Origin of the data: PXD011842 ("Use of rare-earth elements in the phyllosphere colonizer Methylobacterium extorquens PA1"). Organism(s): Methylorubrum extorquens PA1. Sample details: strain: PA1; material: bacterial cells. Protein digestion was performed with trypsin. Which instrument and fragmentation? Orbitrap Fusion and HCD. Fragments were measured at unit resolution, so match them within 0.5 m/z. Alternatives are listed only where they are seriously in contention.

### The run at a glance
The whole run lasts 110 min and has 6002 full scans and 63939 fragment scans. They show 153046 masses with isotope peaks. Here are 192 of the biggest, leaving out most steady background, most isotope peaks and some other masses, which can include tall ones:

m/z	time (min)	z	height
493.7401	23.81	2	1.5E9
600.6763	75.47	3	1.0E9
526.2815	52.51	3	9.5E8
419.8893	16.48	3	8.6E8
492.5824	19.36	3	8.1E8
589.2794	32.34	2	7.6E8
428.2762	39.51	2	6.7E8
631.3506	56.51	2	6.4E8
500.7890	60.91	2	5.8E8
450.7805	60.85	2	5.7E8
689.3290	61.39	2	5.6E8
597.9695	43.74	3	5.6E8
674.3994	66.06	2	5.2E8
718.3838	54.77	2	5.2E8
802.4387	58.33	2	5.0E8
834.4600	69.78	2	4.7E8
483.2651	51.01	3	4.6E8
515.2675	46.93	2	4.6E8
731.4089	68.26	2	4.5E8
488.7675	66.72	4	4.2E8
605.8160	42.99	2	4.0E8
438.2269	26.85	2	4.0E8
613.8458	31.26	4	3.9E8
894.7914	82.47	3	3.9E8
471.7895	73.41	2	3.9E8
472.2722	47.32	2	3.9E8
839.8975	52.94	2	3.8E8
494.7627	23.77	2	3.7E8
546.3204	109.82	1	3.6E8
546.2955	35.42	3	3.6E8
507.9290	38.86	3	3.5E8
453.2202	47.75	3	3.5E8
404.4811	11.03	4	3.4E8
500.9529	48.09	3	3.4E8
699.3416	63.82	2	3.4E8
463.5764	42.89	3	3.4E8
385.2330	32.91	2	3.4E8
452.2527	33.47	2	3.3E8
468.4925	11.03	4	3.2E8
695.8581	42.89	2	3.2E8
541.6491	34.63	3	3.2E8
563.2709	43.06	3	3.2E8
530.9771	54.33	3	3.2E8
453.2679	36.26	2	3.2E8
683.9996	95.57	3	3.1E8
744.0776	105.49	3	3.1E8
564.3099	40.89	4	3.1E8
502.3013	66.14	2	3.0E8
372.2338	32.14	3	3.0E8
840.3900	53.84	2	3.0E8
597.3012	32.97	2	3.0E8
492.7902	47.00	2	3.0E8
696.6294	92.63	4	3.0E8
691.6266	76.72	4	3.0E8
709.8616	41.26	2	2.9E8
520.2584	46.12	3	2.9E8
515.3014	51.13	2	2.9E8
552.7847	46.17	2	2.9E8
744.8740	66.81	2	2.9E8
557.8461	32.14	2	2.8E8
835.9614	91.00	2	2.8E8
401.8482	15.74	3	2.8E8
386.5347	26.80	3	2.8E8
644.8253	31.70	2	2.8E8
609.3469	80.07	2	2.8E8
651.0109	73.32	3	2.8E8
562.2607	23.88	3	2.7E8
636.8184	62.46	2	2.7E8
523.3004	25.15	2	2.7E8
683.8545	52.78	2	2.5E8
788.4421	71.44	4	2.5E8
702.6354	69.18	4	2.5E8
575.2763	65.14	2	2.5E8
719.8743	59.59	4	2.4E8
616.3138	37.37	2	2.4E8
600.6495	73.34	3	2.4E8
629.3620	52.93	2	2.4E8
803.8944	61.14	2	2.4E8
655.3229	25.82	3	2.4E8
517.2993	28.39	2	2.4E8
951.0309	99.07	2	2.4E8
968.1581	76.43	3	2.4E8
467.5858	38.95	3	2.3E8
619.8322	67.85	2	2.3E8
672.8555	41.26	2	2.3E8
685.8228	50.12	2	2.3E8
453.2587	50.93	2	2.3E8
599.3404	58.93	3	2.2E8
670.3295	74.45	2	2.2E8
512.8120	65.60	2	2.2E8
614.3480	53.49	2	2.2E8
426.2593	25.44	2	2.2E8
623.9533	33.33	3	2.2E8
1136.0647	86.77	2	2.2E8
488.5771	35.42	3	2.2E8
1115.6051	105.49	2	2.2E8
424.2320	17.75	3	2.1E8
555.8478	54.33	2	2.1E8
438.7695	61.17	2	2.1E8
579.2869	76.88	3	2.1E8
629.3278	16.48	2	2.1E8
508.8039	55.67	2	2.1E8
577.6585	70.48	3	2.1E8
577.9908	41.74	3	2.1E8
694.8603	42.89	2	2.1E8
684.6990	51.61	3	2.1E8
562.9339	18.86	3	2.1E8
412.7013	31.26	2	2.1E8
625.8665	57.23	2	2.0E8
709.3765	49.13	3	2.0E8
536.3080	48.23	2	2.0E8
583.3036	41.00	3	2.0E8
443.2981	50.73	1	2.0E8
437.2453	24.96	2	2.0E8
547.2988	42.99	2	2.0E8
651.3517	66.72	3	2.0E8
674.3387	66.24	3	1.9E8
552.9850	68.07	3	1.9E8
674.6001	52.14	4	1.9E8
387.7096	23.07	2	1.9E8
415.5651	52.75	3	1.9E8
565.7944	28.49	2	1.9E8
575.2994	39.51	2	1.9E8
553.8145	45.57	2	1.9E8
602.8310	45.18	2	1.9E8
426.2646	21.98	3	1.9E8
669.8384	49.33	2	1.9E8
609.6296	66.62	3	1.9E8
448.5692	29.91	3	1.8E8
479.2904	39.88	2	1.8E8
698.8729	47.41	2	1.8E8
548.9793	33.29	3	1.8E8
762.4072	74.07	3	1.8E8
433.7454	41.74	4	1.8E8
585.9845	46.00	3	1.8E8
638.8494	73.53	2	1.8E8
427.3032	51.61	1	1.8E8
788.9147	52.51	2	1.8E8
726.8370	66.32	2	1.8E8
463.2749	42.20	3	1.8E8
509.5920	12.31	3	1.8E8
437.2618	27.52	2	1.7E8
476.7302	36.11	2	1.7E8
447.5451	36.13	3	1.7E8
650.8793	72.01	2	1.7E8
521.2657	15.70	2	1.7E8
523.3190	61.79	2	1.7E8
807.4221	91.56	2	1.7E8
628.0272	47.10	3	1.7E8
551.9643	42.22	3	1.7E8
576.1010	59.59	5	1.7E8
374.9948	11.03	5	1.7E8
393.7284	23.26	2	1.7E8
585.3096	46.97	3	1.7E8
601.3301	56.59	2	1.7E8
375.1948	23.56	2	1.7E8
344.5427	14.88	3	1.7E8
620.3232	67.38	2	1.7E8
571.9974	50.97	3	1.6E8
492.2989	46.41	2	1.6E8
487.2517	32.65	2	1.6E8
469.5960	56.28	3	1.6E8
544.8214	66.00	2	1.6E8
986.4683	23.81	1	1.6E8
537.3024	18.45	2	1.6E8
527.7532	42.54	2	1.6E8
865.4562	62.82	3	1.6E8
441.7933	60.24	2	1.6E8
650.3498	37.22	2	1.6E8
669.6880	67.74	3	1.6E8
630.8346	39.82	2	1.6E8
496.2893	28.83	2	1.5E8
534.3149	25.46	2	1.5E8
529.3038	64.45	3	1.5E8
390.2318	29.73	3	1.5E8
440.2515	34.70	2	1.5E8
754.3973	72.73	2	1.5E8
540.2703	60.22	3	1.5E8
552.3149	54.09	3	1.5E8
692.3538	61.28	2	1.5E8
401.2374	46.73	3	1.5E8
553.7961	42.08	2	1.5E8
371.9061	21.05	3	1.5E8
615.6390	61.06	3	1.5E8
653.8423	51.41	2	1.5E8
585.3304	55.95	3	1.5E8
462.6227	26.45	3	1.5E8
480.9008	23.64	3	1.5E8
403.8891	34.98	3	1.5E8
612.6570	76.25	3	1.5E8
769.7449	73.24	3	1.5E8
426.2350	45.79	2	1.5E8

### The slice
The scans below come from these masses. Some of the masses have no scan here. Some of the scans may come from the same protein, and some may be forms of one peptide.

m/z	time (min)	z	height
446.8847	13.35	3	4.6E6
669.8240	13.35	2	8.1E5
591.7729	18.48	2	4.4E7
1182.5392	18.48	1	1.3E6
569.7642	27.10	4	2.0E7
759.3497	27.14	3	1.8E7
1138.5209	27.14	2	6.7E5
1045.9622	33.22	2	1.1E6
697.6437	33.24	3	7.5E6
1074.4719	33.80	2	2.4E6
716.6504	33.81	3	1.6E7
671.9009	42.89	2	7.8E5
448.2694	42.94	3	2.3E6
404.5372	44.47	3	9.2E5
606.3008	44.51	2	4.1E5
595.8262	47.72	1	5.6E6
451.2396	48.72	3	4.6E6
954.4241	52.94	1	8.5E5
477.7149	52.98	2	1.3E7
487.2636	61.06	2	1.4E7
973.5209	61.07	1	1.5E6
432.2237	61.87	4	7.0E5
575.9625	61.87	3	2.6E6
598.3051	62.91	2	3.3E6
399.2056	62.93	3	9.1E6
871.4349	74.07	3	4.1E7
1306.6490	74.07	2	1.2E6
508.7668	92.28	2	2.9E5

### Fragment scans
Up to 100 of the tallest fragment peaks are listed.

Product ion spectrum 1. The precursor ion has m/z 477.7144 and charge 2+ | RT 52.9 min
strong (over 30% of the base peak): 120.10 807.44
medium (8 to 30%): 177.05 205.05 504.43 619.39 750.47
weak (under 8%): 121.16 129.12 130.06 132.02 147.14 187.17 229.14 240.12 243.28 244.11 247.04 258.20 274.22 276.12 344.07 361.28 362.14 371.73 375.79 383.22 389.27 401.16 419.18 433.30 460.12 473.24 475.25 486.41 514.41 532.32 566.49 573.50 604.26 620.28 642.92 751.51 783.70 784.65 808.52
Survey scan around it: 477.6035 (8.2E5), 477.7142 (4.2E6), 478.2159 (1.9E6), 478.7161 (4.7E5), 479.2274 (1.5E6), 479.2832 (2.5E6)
Peak labels: y1 +K 147.14; y2 +E 276.12; y3 +L 389.27; y4 +D 504.43; y5 +D 619.39; y6 +M 750.47; y7 +G 807.44; b2 +FG 205.05; y1-H2O 129.12; y2-H2O 258.20; a2 177.05; y5 isotope 620.28; y6 isotope 751.51
Proposed peptide: FGMDDLEK
P(correct): 0.99
Next best: none

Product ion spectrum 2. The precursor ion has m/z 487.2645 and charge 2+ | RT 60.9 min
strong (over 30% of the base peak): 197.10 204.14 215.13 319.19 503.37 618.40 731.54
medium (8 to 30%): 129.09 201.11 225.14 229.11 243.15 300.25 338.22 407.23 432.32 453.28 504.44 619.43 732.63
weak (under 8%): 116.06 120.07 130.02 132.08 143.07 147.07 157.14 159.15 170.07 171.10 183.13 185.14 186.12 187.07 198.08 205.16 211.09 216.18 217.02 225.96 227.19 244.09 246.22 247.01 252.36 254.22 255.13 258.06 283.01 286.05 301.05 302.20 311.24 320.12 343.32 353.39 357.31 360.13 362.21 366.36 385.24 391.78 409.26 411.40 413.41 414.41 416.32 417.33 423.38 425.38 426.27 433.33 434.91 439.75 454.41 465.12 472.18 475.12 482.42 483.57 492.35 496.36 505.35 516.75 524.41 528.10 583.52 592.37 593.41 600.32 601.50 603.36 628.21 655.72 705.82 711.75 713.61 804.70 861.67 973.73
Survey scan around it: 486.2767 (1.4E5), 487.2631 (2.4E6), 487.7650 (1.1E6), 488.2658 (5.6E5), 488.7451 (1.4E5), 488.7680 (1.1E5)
Peak labels: y1 +K 147.07; y2 +G 204.14; y3 +D 319.19; y4 +L 432.32; y5 +A 503.37; y6 +D 618.40; y7 +L 731.54; b2 +EL 243.15; y1-H2O 129.09; y6-H2O 600.32; b2-H2O 225.14; b3-H2O 338.22; b4-H2O 453.28; b5-H2O 524.41; a2 215.13; y4 isotope 433.33; b4-H2O isotope 454.41; y5 isotope 504.44; y6 isotope 619.43; y7 isotope 732.63
Proposed peptide: ELLDALDGK
P(correct): 0.99
Next best: none

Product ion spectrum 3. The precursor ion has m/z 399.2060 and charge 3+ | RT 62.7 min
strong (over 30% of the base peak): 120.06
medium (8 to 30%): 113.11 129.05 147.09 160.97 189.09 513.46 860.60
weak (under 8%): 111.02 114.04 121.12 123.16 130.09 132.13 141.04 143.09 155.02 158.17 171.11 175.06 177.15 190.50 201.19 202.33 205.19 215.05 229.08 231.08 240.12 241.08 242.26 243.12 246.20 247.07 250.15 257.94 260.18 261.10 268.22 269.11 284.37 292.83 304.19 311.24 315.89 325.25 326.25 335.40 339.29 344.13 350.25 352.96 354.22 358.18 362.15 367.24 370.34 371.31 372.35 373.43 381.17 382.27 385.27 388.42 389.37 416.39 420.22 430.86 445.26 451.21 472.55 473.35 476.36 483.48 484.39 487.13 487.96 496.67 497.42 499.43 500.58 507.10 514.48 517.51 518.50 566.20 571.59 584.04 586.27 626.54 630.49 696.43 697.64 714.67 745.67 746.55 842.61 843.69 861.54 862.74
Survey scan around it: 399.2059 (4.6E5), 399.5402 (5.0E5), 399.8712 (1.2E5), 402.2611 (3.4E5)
Relative to scan 1, this peptide measures about 241.18 Da heavier. The peaks in common include scan 1's b2 and y1. Moved by the same mass: scan 1's y2 to 517.51 (y4 here), y3 to 630.49 (y5 here), y4 to 745.67 (y6 here), y5 to 860.60 (y7 here).
Peak labels: y1 +K 147.09; y2 +L 260.18; y3 +K 388.42; y4 +E 517.51; y5 +L 630.49; y5²⁺ 315.89; y6 +D 745.67; y6²⁺ 373.43; y7 +D 860.60; y7²⁺ 430.86; b2 +FG 205.19; b5 +MDD 566.20; y1-H2O 129.05; y4-H2O 499.43; a2 177.15; imm(F) 120.06; y4-H2O isotope 500.58; y4 isotope 518.50; y6 isotope 746.55; y7 isotope 861.54
Proposed peptide: FGMDDLEKLK
P(correct): 0.99
Next best: none

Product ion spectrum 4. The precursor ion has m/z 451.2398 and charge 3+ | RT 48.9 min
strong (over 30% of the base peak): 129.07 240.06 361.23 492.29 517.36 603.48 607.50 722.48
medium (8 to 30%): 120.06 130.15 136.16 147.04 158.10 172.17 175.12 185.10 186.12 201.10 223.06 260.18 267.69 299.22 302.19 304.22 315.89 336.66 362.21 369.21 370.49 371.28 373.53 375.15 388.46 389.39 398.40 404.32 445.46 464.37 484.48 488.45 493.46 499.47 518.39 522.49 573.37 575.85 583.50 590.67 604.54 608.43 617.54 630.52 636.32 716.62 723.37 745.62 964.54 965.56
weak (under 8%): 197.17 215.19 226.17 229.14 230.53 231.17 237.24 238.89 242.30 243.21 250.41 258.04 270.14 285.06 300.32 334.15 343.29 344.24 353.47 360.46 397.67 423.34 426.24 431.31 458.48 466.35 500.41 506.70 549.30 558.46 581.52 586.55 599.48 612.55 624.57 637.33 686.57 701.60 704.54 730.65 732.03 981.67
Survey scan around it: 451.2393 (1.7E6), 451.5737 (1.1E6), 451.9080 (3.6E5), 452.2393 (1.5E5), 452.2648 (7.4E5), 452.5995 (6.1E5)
Relative to scan 3, this peptide measures about 156.10 Da heavier. Shared peaks include that scan's y1, y2, y3, y4, y5, y5²⁺, y6 and y6²⁺. Shifted by that mass: scan 3's b2 to 361.23 (b3 here), b5 to 722.48 (b6 here).
Peak labels: y1 +K 147.04; y2 +L 260.18; y3 +K 388.46; y4 +E 517.36; y5 +L 630.52; y5²⁺ 315.89; y6 +D 745.62; y6²⁺ 373.53; b3 +RFG 361.23; b4 +M 492.29; b5 +D 607.50; b6 +D 722.48; b8 +LE 964.54; b10²⁺ +KL 603.48; y3-NH3 371.28; b3-H2O 343.29; a1 or y1-H2O 129.07; b2 or b5²⁺ 304.22; precursor-H2O³⁺ 445.46; imm(F) 120.06; b3 isotope 362.21; b4 isotope 493.46; y4 isotope 518.39; b5 isotope 608.43; b6 isotope 723.37; b8 isotope 965.56
Proposed peptide: RFGMDDLEKLK
P(correct): 0.99
Next best: none

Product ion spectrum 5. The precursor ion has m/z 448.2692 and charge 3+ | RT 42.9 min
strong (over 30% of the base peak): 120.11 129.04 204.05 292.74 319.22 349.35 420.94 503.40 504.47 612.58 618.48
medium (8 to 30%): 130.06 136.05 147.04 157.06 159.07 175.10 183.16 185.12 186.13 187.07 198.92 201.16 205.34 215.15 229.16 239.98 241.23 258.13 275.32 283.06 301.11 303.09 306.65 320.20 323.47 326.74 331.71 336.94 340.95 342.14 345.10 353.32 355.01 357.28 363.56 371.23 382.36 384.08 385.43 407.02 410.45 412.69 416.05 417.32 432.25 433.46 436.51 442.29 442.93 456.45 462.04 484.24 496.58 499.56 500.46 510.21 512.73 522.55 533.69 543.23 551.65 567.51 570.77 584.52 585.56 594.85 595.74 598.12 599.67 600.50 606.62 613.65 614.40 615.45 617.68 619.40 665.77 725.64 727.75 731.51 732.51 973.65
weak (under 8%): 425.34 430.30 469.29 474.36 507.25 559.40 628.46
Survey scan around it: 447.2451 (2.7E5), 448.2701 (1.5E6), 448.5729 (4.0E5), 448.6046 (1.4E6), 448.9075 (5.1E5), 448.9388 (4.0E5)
Compared with scan 2, the neutral mass is about 369.27 Da heavier. Recurring here: scan 2's y1, y2, y3, y4, y5, y6 and y7. Shifted by that mass: that scan's b2 to 612.58 (b5 here).
Peak labels: y1 +K 147.04; y2 +G 204.05; y3 +D 319.22; y4 +L 432.25; y5 +A 503.40; y6 +D 618.48; y7 +L 731.51; y9 +EL 973.65; y10²⁺ +K 551.65; y11²⁺ +K 615.45; b4 499.56; b5 +L 612.58; b6 +L 725.64; b6²⁺ 363.56; b7²⁺ +D 420.94; b8²⁺ +A 456.45; b10²⁺ +LD 570.77; b4 isotope 500.46; b5 isotope 613.65; y6 isotope 619.40; y7 isotope 732.51
Proposed peptide: LKKELLDALDGK
P(correct): 0.99
Next best: none

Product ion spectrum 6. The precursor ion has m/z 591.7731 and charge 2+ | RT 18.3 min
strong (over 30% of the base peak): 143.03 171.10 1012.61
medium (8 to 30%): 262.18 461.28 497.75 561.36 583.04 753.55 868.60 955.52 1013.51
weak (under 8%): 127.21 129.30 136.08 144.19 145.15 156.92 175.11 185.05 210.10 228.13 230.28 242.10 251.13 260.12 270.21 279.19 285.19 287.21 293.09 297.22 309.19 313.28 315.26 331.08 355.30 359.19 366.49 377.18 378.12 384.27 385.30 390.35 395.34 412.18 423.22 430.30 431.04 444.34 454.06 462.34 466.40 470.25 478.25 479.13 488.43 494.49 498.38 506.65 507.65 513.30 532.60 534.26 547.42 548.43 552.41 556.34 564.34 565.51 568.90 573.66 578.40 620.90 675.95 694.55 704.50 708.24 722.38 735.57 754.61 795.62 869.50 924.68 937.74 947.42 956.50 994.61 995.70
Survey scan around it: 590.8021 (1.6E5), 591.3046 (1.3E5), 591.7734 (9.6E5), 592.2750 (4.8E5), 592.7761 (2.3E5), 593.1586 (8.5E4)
Peak labels: y1 +R 175.11; y2 +S 262.18; y3 +Q 390.35; y4 +A 461.28; y6 +YE 753.55; y6²⁺ 377.18; y7 +D 868.60; y8 +S 955.52; y9 +G 1012.61; y10²⁺ +V 556.34; b2 +AV 171.10; b3 +G 228.13; b4 +S 315.26; b5 +D 430.30; y9-H2O 994.61; y9-H2O²⁺ 497.75; b5-H2O 412.18; a2 143.03; precursor-H2O²⁺ 583.04; imm(Y) 136.08; y4 isotope 462.34; y6 isotope 754.61; y7 isotope 869.50; y8 isotope 956.50; y9-H2O isotope 995.70; y9 isotope 1013.51
Proposed peptide: AVGSDYEAQSR
P(correct): 0.99
Next best: none

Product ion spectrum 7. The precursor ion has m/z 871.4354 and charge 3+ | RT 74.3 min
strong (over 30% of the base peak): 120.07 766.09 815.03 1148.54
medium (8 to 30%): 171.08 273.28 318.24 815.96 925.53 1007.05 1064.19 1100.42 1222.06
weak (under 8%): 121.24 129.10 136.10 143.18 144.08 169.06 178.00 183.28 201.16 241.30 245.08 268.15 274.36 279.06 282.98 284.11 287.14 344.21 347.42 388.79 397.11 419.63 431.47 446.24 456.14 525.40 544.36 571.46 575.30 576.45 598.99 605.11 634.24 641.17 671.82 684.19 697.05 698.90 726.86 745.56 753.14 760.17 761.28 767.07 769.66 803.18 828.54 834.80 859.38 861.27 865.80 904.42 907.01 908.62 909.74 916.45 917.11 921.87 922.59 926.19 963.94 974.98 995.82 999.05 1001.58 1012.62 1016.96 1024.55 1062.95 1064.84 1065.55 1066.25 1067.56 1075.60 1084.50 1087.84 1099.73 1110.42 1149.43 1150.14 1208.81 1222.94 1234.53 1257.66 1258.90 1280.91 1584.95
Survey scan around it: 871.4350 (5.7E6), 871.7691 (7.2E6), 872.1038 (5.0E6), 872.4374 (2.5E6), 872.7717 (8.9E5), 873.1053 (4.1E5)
Peak labels: y3 +TVK 347.42; y4 +V 446.24; y8 908.62; y10²⁺ +KD 576.45; y11 +G 1208.81; y11²⁺ 605.11; y13²⁺ +LA 697.05; y16²⁺ +AEQ 861.27; y19²⁺ +DYQ 1064.19; y21²⁺ +PA 1148.54; y21³⁺ 766.09; y22²⁺ +F 1222.06; y22³⁺ 815.03; b2 +VA 171.08; b3 +F 318.24; a2 143.18; imm(F) 120.07; imm(Y) 136.10
Proposed peptide: VAFPADYQAEQLAGKDAEFDVTVK
P(correct): 0.99
Next best: none

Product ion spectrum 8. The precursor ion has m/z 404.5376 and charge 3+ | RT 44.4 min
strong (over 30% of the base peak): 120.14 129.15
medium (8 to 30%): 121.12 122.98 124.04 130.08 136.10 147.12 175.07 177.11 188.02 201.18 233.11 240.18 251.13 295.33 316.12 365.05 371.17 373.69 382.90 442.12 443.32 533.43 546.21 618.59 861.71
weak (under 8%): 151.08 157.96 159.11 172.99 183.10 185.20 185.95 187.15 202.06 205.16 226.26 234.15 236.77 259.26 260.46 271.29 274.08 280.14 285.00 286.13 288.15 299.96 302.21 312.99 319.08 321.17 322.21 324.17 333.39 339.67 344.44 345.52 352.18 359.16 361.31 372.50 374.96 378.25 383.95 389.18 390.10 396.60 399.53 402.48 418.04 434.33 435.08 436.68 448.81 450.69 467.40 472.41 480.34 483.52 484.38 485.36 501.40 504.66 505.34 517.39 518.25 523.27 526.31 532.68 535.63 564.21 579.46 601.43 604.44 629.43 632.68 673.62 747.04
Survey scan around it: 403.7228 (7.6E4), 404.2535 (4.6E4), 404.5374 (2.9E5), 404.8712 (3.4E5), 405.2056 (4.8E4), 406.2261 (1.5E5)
Relative to scan 3, this peptide measures about 15.99 Da heavier. Shared peaks include scan 3's b2, y1, y4, y5²⁺ and y6²⁺.
Peak labels: y1 +K 147.12; y4 +EKL 517.39; y5²⁺ +L 316.12; y6²⁺ +D 373.69; b2 +FG 205.16; b3 +M(+15.99) 352.18; b9²⁺ 533.43; y1-H2O 129.15; y3-NH3 371.17; a2 177.11; imm(F) 120.14
Proposed peptide: FGM(+15.99)DDLEKLK
P(correct): 0.98
Next best: none

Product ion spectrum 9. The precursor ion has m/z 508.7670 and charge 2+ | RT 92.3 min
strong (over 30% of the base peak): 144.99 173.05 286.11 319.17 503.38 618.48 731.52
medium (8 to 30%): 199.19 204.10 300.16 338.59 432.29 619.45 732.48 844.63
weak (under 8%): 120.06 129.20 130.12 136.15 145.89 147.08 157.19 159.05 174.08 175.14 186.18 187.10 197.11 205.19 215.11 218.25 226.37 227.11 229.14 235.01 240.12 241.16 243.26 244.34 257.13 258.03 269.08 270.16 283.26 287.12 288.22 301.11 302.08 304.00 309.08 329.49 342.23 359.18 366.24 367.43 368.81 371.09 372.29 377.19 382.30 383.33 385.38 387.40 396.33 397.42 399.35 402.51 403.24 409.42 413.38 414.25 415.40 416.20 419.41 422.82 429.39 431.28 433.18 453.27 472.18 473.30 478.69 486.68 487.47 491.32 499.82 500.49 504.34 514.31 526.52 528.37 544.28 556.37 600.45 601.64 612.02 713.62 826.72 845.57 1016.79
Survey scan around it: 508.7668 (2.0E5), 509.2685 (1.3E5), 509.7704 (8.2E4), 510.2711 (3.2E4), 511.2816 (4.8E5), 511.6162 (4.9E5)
Against scan 2, this peptide measures about 43.00 Da heavier. Shared peaks include scan 2's y1, y2, y3, y4, y5, y6 and y7. Moved by the same mass: scan 2's b2 to 286.11.
Peak labels: y1 +K 147.08; y2 +G 204.10; y3 +D 319.17; y4 +L 432.29; y5 +A 503.38; y6 +D 618.48; y7 +L 731.52; y8 +L 844.63; b1 +(+43.01)-E 173.05; b2 +L 286.11; b3 +L 399.35; b4 +D 514.31; y2-H2O 186.18; a1 144.99; y4 isotope 433.18; y5 isotope 504.34; y6 isotope 619.45; y7 isotope 732.48; y8 isotope 845.57
Proposed peptide: (+43.01)-ELLDALDGK
P(correct): 0.90
Next best: none

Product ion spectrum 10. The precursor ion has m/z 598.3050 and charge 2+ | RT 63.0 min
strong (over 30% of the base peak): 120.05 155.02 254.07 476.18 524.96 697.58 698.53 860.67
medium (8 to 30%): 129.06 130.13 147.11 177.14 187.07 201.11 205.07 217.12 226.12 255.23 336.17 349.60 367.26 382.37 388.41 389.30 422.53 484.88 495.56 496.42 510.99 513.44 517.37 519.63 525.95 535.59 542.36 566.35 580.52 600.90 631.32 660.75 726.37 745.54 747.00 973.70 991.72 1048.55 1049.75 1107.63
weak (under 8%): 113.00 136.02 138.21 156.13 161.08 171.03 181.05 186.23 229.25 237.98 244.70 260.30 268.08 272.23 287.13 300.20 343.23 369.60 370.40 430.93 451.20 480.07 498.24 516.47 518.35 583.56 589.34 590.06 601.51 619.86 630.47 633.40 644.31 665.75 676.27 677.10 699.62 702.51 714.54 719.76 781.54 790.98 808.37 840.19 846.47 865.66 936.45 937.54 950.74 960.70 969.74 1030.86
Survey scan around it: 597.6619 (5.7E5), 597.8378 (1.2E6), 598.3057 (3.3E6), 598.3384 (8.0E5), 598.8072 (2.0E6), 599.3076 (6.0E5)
The same neutral mass as scan 3, in a different charge state and at about the same time. Recurring here: scan 3's b5, y1, y2, y3, y4, y5, y6 and y7.
Peak labels: y1 +K 147.11; y2 +L 260.30; y3 +K 388.41; y4 +E 517.37; y5 +L 630.47; y6 +D 745.54; y7 +D 860.67; y8 +M 991.72; y8²⁺ 496.42; y9 +G 1048.55; y9²⁺ 524.96; b2 +FG 205.07; b3 +M 336.17; b4 +D 451.20; b5 +D 566.35; b7 +LE 808.37; b8 +K 936.45; b9 +L 1049.75; y1-H2O 129.06; b2-H2O 187.07; a2 177.14
Proposed peptide: FGMDDLEKLK
P(correct): 0.99
Next best: none

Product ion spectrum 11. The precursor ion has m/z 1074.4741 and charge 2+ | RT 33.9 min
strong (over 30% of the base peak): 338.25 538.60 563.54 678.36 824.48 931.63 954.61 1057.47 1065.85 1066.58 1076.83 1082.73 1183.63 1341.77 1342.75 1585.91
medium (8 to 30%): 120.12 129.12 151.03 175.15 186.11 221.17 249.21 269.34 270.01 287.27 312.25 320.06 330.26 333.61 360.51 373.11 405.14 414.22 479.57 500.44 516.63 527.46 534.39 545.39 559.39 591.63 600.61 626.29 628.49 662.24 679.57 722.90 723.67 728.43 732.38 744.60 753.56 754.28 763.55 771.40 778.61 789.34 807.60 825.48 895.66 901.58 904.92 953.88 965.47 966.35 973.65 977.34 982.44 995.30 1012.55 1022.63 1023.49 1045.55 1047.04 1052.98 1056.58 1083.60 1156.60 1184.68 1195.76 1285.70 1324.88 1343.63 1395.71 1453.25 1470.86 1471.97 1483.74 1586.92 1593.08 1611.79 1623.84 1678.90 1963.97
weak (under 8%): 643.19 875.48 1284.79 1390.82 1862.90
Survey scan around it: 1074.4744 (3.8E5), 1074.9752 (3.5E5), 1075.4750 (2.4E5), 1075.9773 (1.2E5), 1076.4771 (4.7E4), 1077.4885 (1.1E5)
Peak labels: y1 +R 175.15; y2 +Y 338.25; y4 +AE 538.60; y6 +SQ 753.56; y7 +A 824.48; y9 +EE 1082.73; y10 +T 1183.63; y11 +T 1284.79; y11²⁺ 643.19; y12 +G 1341.77; y13 +E 1470.86; y14 +D 1585.91; y16²⁺ +FE 931.63; b2 +GK 186.11; b3 +T 287.27; b5 +FE 563.54; b6 +D 678.36; b7 +E 807.60; b9 +GT 965.47; b10 +T 1066.58; b11 +E 1195.76; b12 +E 1324.88; b13 +A 1395.71; b3-H2O 269.34; b5-H2O 545.39; precursor-H2O²⁺ 1065.85; imm(F) 120.12; y7 isotope 825.48; b9 isotope 966.35; y9 isotope 1083.60; y10 isotope 1184.68; y12 isotope 1342.75; y13 isotope 1471.97; y14 isotope 1586.92
Proposed peptide: GKTFEDEGTTEEASQAEYR
P(correct): 0.99
Next best: none

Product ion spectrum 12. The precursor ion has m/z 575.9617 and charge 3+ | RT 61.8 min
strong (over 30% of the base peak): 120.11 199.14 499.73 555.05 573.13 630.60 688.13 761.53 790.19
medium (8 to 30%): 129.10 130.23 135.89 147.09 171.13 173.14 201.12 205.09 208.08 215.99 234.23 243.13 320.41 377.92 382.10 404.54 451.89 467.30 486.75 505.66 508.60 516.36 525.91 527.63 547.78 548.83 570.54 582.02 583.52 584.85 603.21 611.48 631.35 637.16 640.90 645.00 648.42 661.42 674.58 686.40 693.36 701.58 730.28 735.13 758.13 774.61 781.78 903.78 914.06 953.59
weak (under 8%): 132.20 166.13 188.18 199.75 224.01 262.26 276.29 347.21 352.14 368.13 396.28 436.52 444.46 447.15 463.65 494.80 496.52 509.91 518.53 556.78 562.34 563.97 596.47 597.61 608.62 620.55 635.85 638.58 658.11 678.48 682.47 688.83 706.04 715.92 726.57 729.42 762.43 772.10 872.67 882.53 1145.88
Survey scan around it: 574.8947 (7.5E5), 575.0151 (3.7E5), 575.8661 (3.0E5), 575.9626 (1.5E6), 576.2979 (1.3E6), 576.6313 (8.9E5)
Compared with scan 8, the neutral mass is about 514.27 Da heavier. The peaks in common include scan 8's b2, b3 and y1. Moved by the same mass, divided by the ion's charge: that scan's y5²⁺ to 573.13 (y10²⁺ here), y6²⁺ to 630.60 (y11²⁺ here).
Peak labels: y1 +K 147.09; y2 +S 234.23; y6 661.42; y7 +L 774.61; y8²⁺ +K 451.89; y10²⁺ +LE 573.13; y11²⁺ +D 630.60; y12²⁺ +D 688.13; y13²⁺ +M(+15.99) 761.53; y14²⁺ +G 790.19; b2 +FG 205.09; b3 +M(+15.99) 352.14; b4 +D 467.30; b5 +D 582.02; y1-H2O 129.10; y9²⁺ or y5-NH3 516.36; imm(F) 120.11
Proposed peptide: FGM(+15.99)DDLEKLKEAVSK
P(correct): 0.99
Next best: none

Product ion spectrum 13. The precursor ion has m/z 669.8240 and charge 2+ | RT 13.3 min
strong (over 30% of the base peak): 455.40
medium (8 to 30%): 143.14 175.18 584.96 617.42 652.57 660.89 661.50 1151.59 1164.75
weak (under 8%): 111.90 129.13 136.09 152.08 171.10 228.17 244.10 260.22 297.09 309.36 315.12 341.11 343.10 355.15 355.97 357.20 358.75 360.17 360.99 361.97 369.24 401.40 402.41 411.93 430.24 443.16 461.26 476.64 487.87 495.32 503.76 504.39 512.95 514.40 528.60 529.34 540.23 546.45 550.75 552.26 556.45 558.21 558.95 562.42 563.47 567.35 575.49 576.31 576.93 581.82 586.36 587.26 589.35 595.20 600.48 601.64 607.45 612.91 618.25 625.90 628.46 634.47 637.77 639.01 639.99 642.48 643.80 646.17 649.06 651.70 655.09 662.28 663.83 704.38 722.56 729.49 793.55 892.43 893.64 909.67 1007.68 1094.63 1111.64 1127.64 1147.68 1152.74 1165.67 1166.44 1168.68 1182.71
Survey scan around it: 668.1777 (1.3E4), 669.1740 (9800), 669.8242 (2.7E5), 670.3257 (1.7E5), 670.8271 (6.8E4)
Compared with scan 6, this peptide measures about 156.10 Da heavier. Shared peaks include scan 6's b2, b5 and y1. Shifted by that mass, divided by the ion's charge: that scan's y4 to 617.42 (y5 here), y6²⁺ to 455.40 (y7²⁺ here), y9 to 1168.68 (y10 here), y10²⁺ to 634.47 (y11²⁺ here).
Peak labels: y1 +R 175.18; y5 617.42; y7²⁺ +YE 455.40; y8²⁺ +D 512.95; y9²⁺ +S 556.45; y10 +G 1168.68; y10²⁺ 584.96; y11²⁺ +V 634.47; b2 +AV 171.10; b5 +GSD 430.24; b11 1164.75; y4-NH3 529.34; y6-NH3 729.49; y7-NH3 892.43; y9-NH3 1094.63; y10-NH3 1151.59; a2 143.14; precursor-H2O²⁺ 660.89; imm(Y) 136.09; y5 isotope 618.25; y10-NH3 isotope 1152.74; b11 isotope 1165.67
Proposed peptide: AVGSDYEAQSRR
P(correct): 0.99
Next best: none

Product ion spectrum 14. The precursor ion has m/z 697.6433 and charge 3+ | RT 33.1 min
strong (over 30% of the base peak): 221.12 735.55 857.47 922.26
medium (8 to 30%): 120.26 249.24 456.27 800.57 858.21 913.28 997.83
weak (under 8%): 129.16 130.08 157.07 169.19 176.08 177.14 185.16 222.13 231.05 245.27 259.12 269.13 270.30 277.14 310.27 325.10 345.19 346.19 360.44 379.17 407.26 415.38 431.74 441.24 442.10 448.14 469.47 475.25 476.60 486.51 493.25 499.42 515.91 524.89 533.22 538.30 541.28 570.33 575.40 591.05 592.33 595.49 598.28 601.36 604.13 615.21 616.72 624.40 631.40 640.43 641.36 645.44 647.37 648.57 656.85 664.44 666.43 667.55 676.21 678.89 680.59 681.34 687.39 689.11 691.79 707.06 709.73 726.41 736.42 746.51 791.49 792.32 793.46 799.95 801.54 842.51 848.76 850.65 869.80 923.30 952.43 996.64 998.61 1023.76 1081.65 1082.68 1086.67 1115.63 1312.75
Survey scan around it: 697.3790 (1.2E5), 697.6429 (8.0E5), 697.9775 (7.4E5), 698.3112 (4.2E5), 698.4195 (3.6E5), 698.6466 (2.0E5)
Peak labels: y4 595.49; y5 +A 666.43; y8 +ASQ 952.43; y9 +E 1081.65; y13²⁺ 735.55; y15²⁺ +DE 857.47; y16²⁺ +E 922.26; b2 +TF 249.24; b4 +ED 493.25; a2 221.12; y16-H2O²⁺ or y16-NH3²⁺ 913.28; imm(F) 120.26; y9 isotope 1082.68
Proposed peptide: TFEDEGTTEEASQAEYRK
P(correct): 0.99
Next best: none

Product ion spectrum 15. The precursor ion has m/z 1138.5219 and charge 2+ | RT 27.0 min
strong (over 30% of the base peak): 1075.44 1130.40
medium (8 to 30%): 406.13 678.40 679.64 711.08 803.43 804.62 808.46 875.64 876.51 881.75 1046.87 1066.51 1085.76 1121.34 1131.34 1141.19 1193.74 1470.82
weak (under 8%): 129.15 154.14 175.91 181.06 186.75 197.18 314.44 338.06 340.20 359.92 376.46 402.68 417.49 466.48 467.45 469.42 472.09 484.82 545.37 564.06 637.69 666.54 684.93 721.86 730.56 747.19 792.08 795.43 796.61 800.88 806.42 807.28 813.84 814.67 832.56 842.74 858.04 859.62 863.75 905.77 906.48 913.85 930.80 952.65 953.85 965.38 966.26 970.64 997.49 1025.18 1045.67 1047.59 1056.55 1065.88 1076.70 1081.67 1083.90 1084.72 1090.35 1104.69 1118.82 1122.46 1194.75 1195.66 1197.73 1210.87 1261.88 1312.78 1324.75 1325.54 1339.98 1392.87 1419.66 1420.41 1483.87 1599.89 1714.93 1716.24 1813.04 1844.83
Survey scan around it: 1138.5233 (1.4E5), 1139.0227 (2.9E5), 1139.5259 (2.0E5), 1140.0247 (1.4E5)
Against scan 11, the neutral mass is about 128.10 Da heavier. Shared peaks include that scan's b6, b9, b10 and b12. Shifted by that mass: scan 11's y2 to 466.48 (y3 here), y4 to 666.54 (y5 here), y6 to 881.75 (y7 here), y7 to 952.65 (y8 here).
Peak labels: y3 +YRK 466.48; y5 +AE 666.54; y7 +SQ 881.75; y8 +A 952.65; y9 +E 1081.67; b6 678.40; b9 +EGT 965.38; b10 +T 1066.51; b12 +EE 1324.75; y1-H2O 129.15; y10-NH3 1193.74; b5-H2O 545.37; a4 406.13; precursor-NH3²⁺ 1130.40; y10-NH3 isotope 1194.75
Proposed peptide: GKTFEDEGTTEEASQAEYRK
P(correct): 0.99
Next best: none

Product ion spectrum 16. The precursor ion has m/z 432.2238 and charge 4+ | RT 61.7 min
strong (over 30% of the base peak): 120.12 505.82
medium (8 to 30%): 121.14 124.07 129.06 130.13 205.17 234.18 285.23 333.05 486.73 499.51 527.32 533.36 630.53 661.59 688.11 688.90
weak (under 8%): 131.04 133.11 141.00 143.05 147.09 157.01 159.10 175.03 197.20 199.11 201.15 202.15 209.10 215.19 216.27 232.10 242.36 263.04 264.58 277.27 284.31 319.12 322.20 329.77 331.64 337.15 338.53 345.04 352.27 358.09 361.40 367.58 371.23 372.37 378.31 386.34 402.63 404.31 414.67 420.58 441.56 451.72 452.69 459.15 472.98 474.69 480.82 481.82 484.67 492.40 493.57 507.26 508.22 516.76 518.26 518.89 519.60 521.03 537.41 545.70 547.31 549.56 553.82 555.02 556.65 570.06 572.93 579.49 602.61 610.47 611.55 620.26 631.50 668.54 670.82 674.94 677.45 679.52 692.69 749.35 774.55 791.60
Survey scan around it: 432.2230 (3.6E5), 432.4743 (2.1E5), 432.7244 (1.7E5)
The same neutral mass as scan 12, at another charge and at about the same time. Shared peaks include scan 12's b2, b3, y1, y2, y6, y7, y11²⁺ and y12²⁺.
Peak labels: y1 +K 147.09; y2 +S 234.18; y4 +AV 404.31; y5 +E 533.36; y6 +K 661.59; y7 +L 774.55; y11²⁺ 630.53; y12²⁺ +D 688.11; b2 +FG 205.17; b3 +M(+15.99) 352.27; y1-H2O 129.06; y14³⁺ or b14³⁺ 527.32; imm(F) 120.12
Proposed peptide: FGM(+15.99)DDLEKLKEAVSK
P(correct): 0.99
Next best: none

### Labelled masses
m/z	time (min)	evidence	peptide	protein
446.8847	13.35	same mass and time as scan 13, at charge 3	AVGSDYEAQSRR	tig
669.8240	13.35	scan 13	AVGSDYEAQSRR	tig
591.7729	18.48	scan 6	AVGSDYEAQSR	tig
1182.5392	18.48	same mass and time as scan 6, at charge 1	AVGSDYEAQSR	tig
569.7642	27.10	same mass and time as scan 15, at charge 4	GKTFEDEGTTEEASQAEYRK	tig
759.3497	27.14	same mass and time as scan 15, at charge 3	GKTFEDEGTTEEASQAEYRK	tig
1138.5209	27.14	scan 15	GKTFEDEGTTEEASQAEYRK	tig
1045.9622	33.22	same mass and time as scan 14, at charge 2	TFEDEGTTEEASQAEYRK	tig
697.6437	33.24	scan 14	TFEDEGTTEEASQAEYRK	tig
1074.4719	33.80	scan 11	GKTFEDEGTTEEASQAEYR	tig
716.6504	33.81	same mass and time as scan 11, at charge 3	GKTFEDEGTTEEASQAEYR	tig
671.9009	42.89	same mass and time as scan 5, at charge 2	LKKELLDALDGK	tig
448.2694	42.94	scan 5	LKKELLDALDGK	tig
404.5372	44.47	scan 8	FGM(+15.99)DDLEKLK	tig
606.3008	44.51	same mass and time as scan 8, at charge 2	FGM(+15.99)DDLEKLK	tig
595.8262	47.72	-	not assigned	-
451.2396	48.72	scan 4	RFGMDDLEKLK	tig
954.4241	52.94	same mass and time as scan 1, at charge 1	FGMDDLEK	tig
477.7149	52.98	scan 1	FGMDDLEK	tig
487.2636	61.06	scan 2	ELLDALDGK	tig
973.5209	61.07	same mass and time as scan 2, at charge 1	ELLDALDGK	tig
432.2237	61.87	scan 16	FGM(+15.99)DDLEKLKEAVSK	tig
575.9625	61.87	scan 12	FGM(+15.99)DDLEKLKEAVSK	tig
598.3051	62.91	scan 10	FGMDDLEKLK	tig
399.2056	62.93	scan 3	FGMDDLEKLK	tig
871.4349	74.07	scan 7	VAFPADYQAEQLAGKDAEFDVTVK	tig
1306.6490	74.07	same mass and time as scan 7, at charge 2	VAFPADYQAEQLAGKDAEFDVTVK	tig
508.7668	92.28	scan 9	(+43.01)-ELLDALDGK	tig

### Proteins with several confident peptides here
- Scans 1, 2, 3, 4, 5, 6, 7, 8, 9, 10, 11, 12, 13, 14, 15 and 16: 12 peptides of Trigger factor (tig, A9W5F4, Methylorubrum extorquens). These scans cover residues 227-250, 267-294, 296-307 and 336-355 of its 478 residues.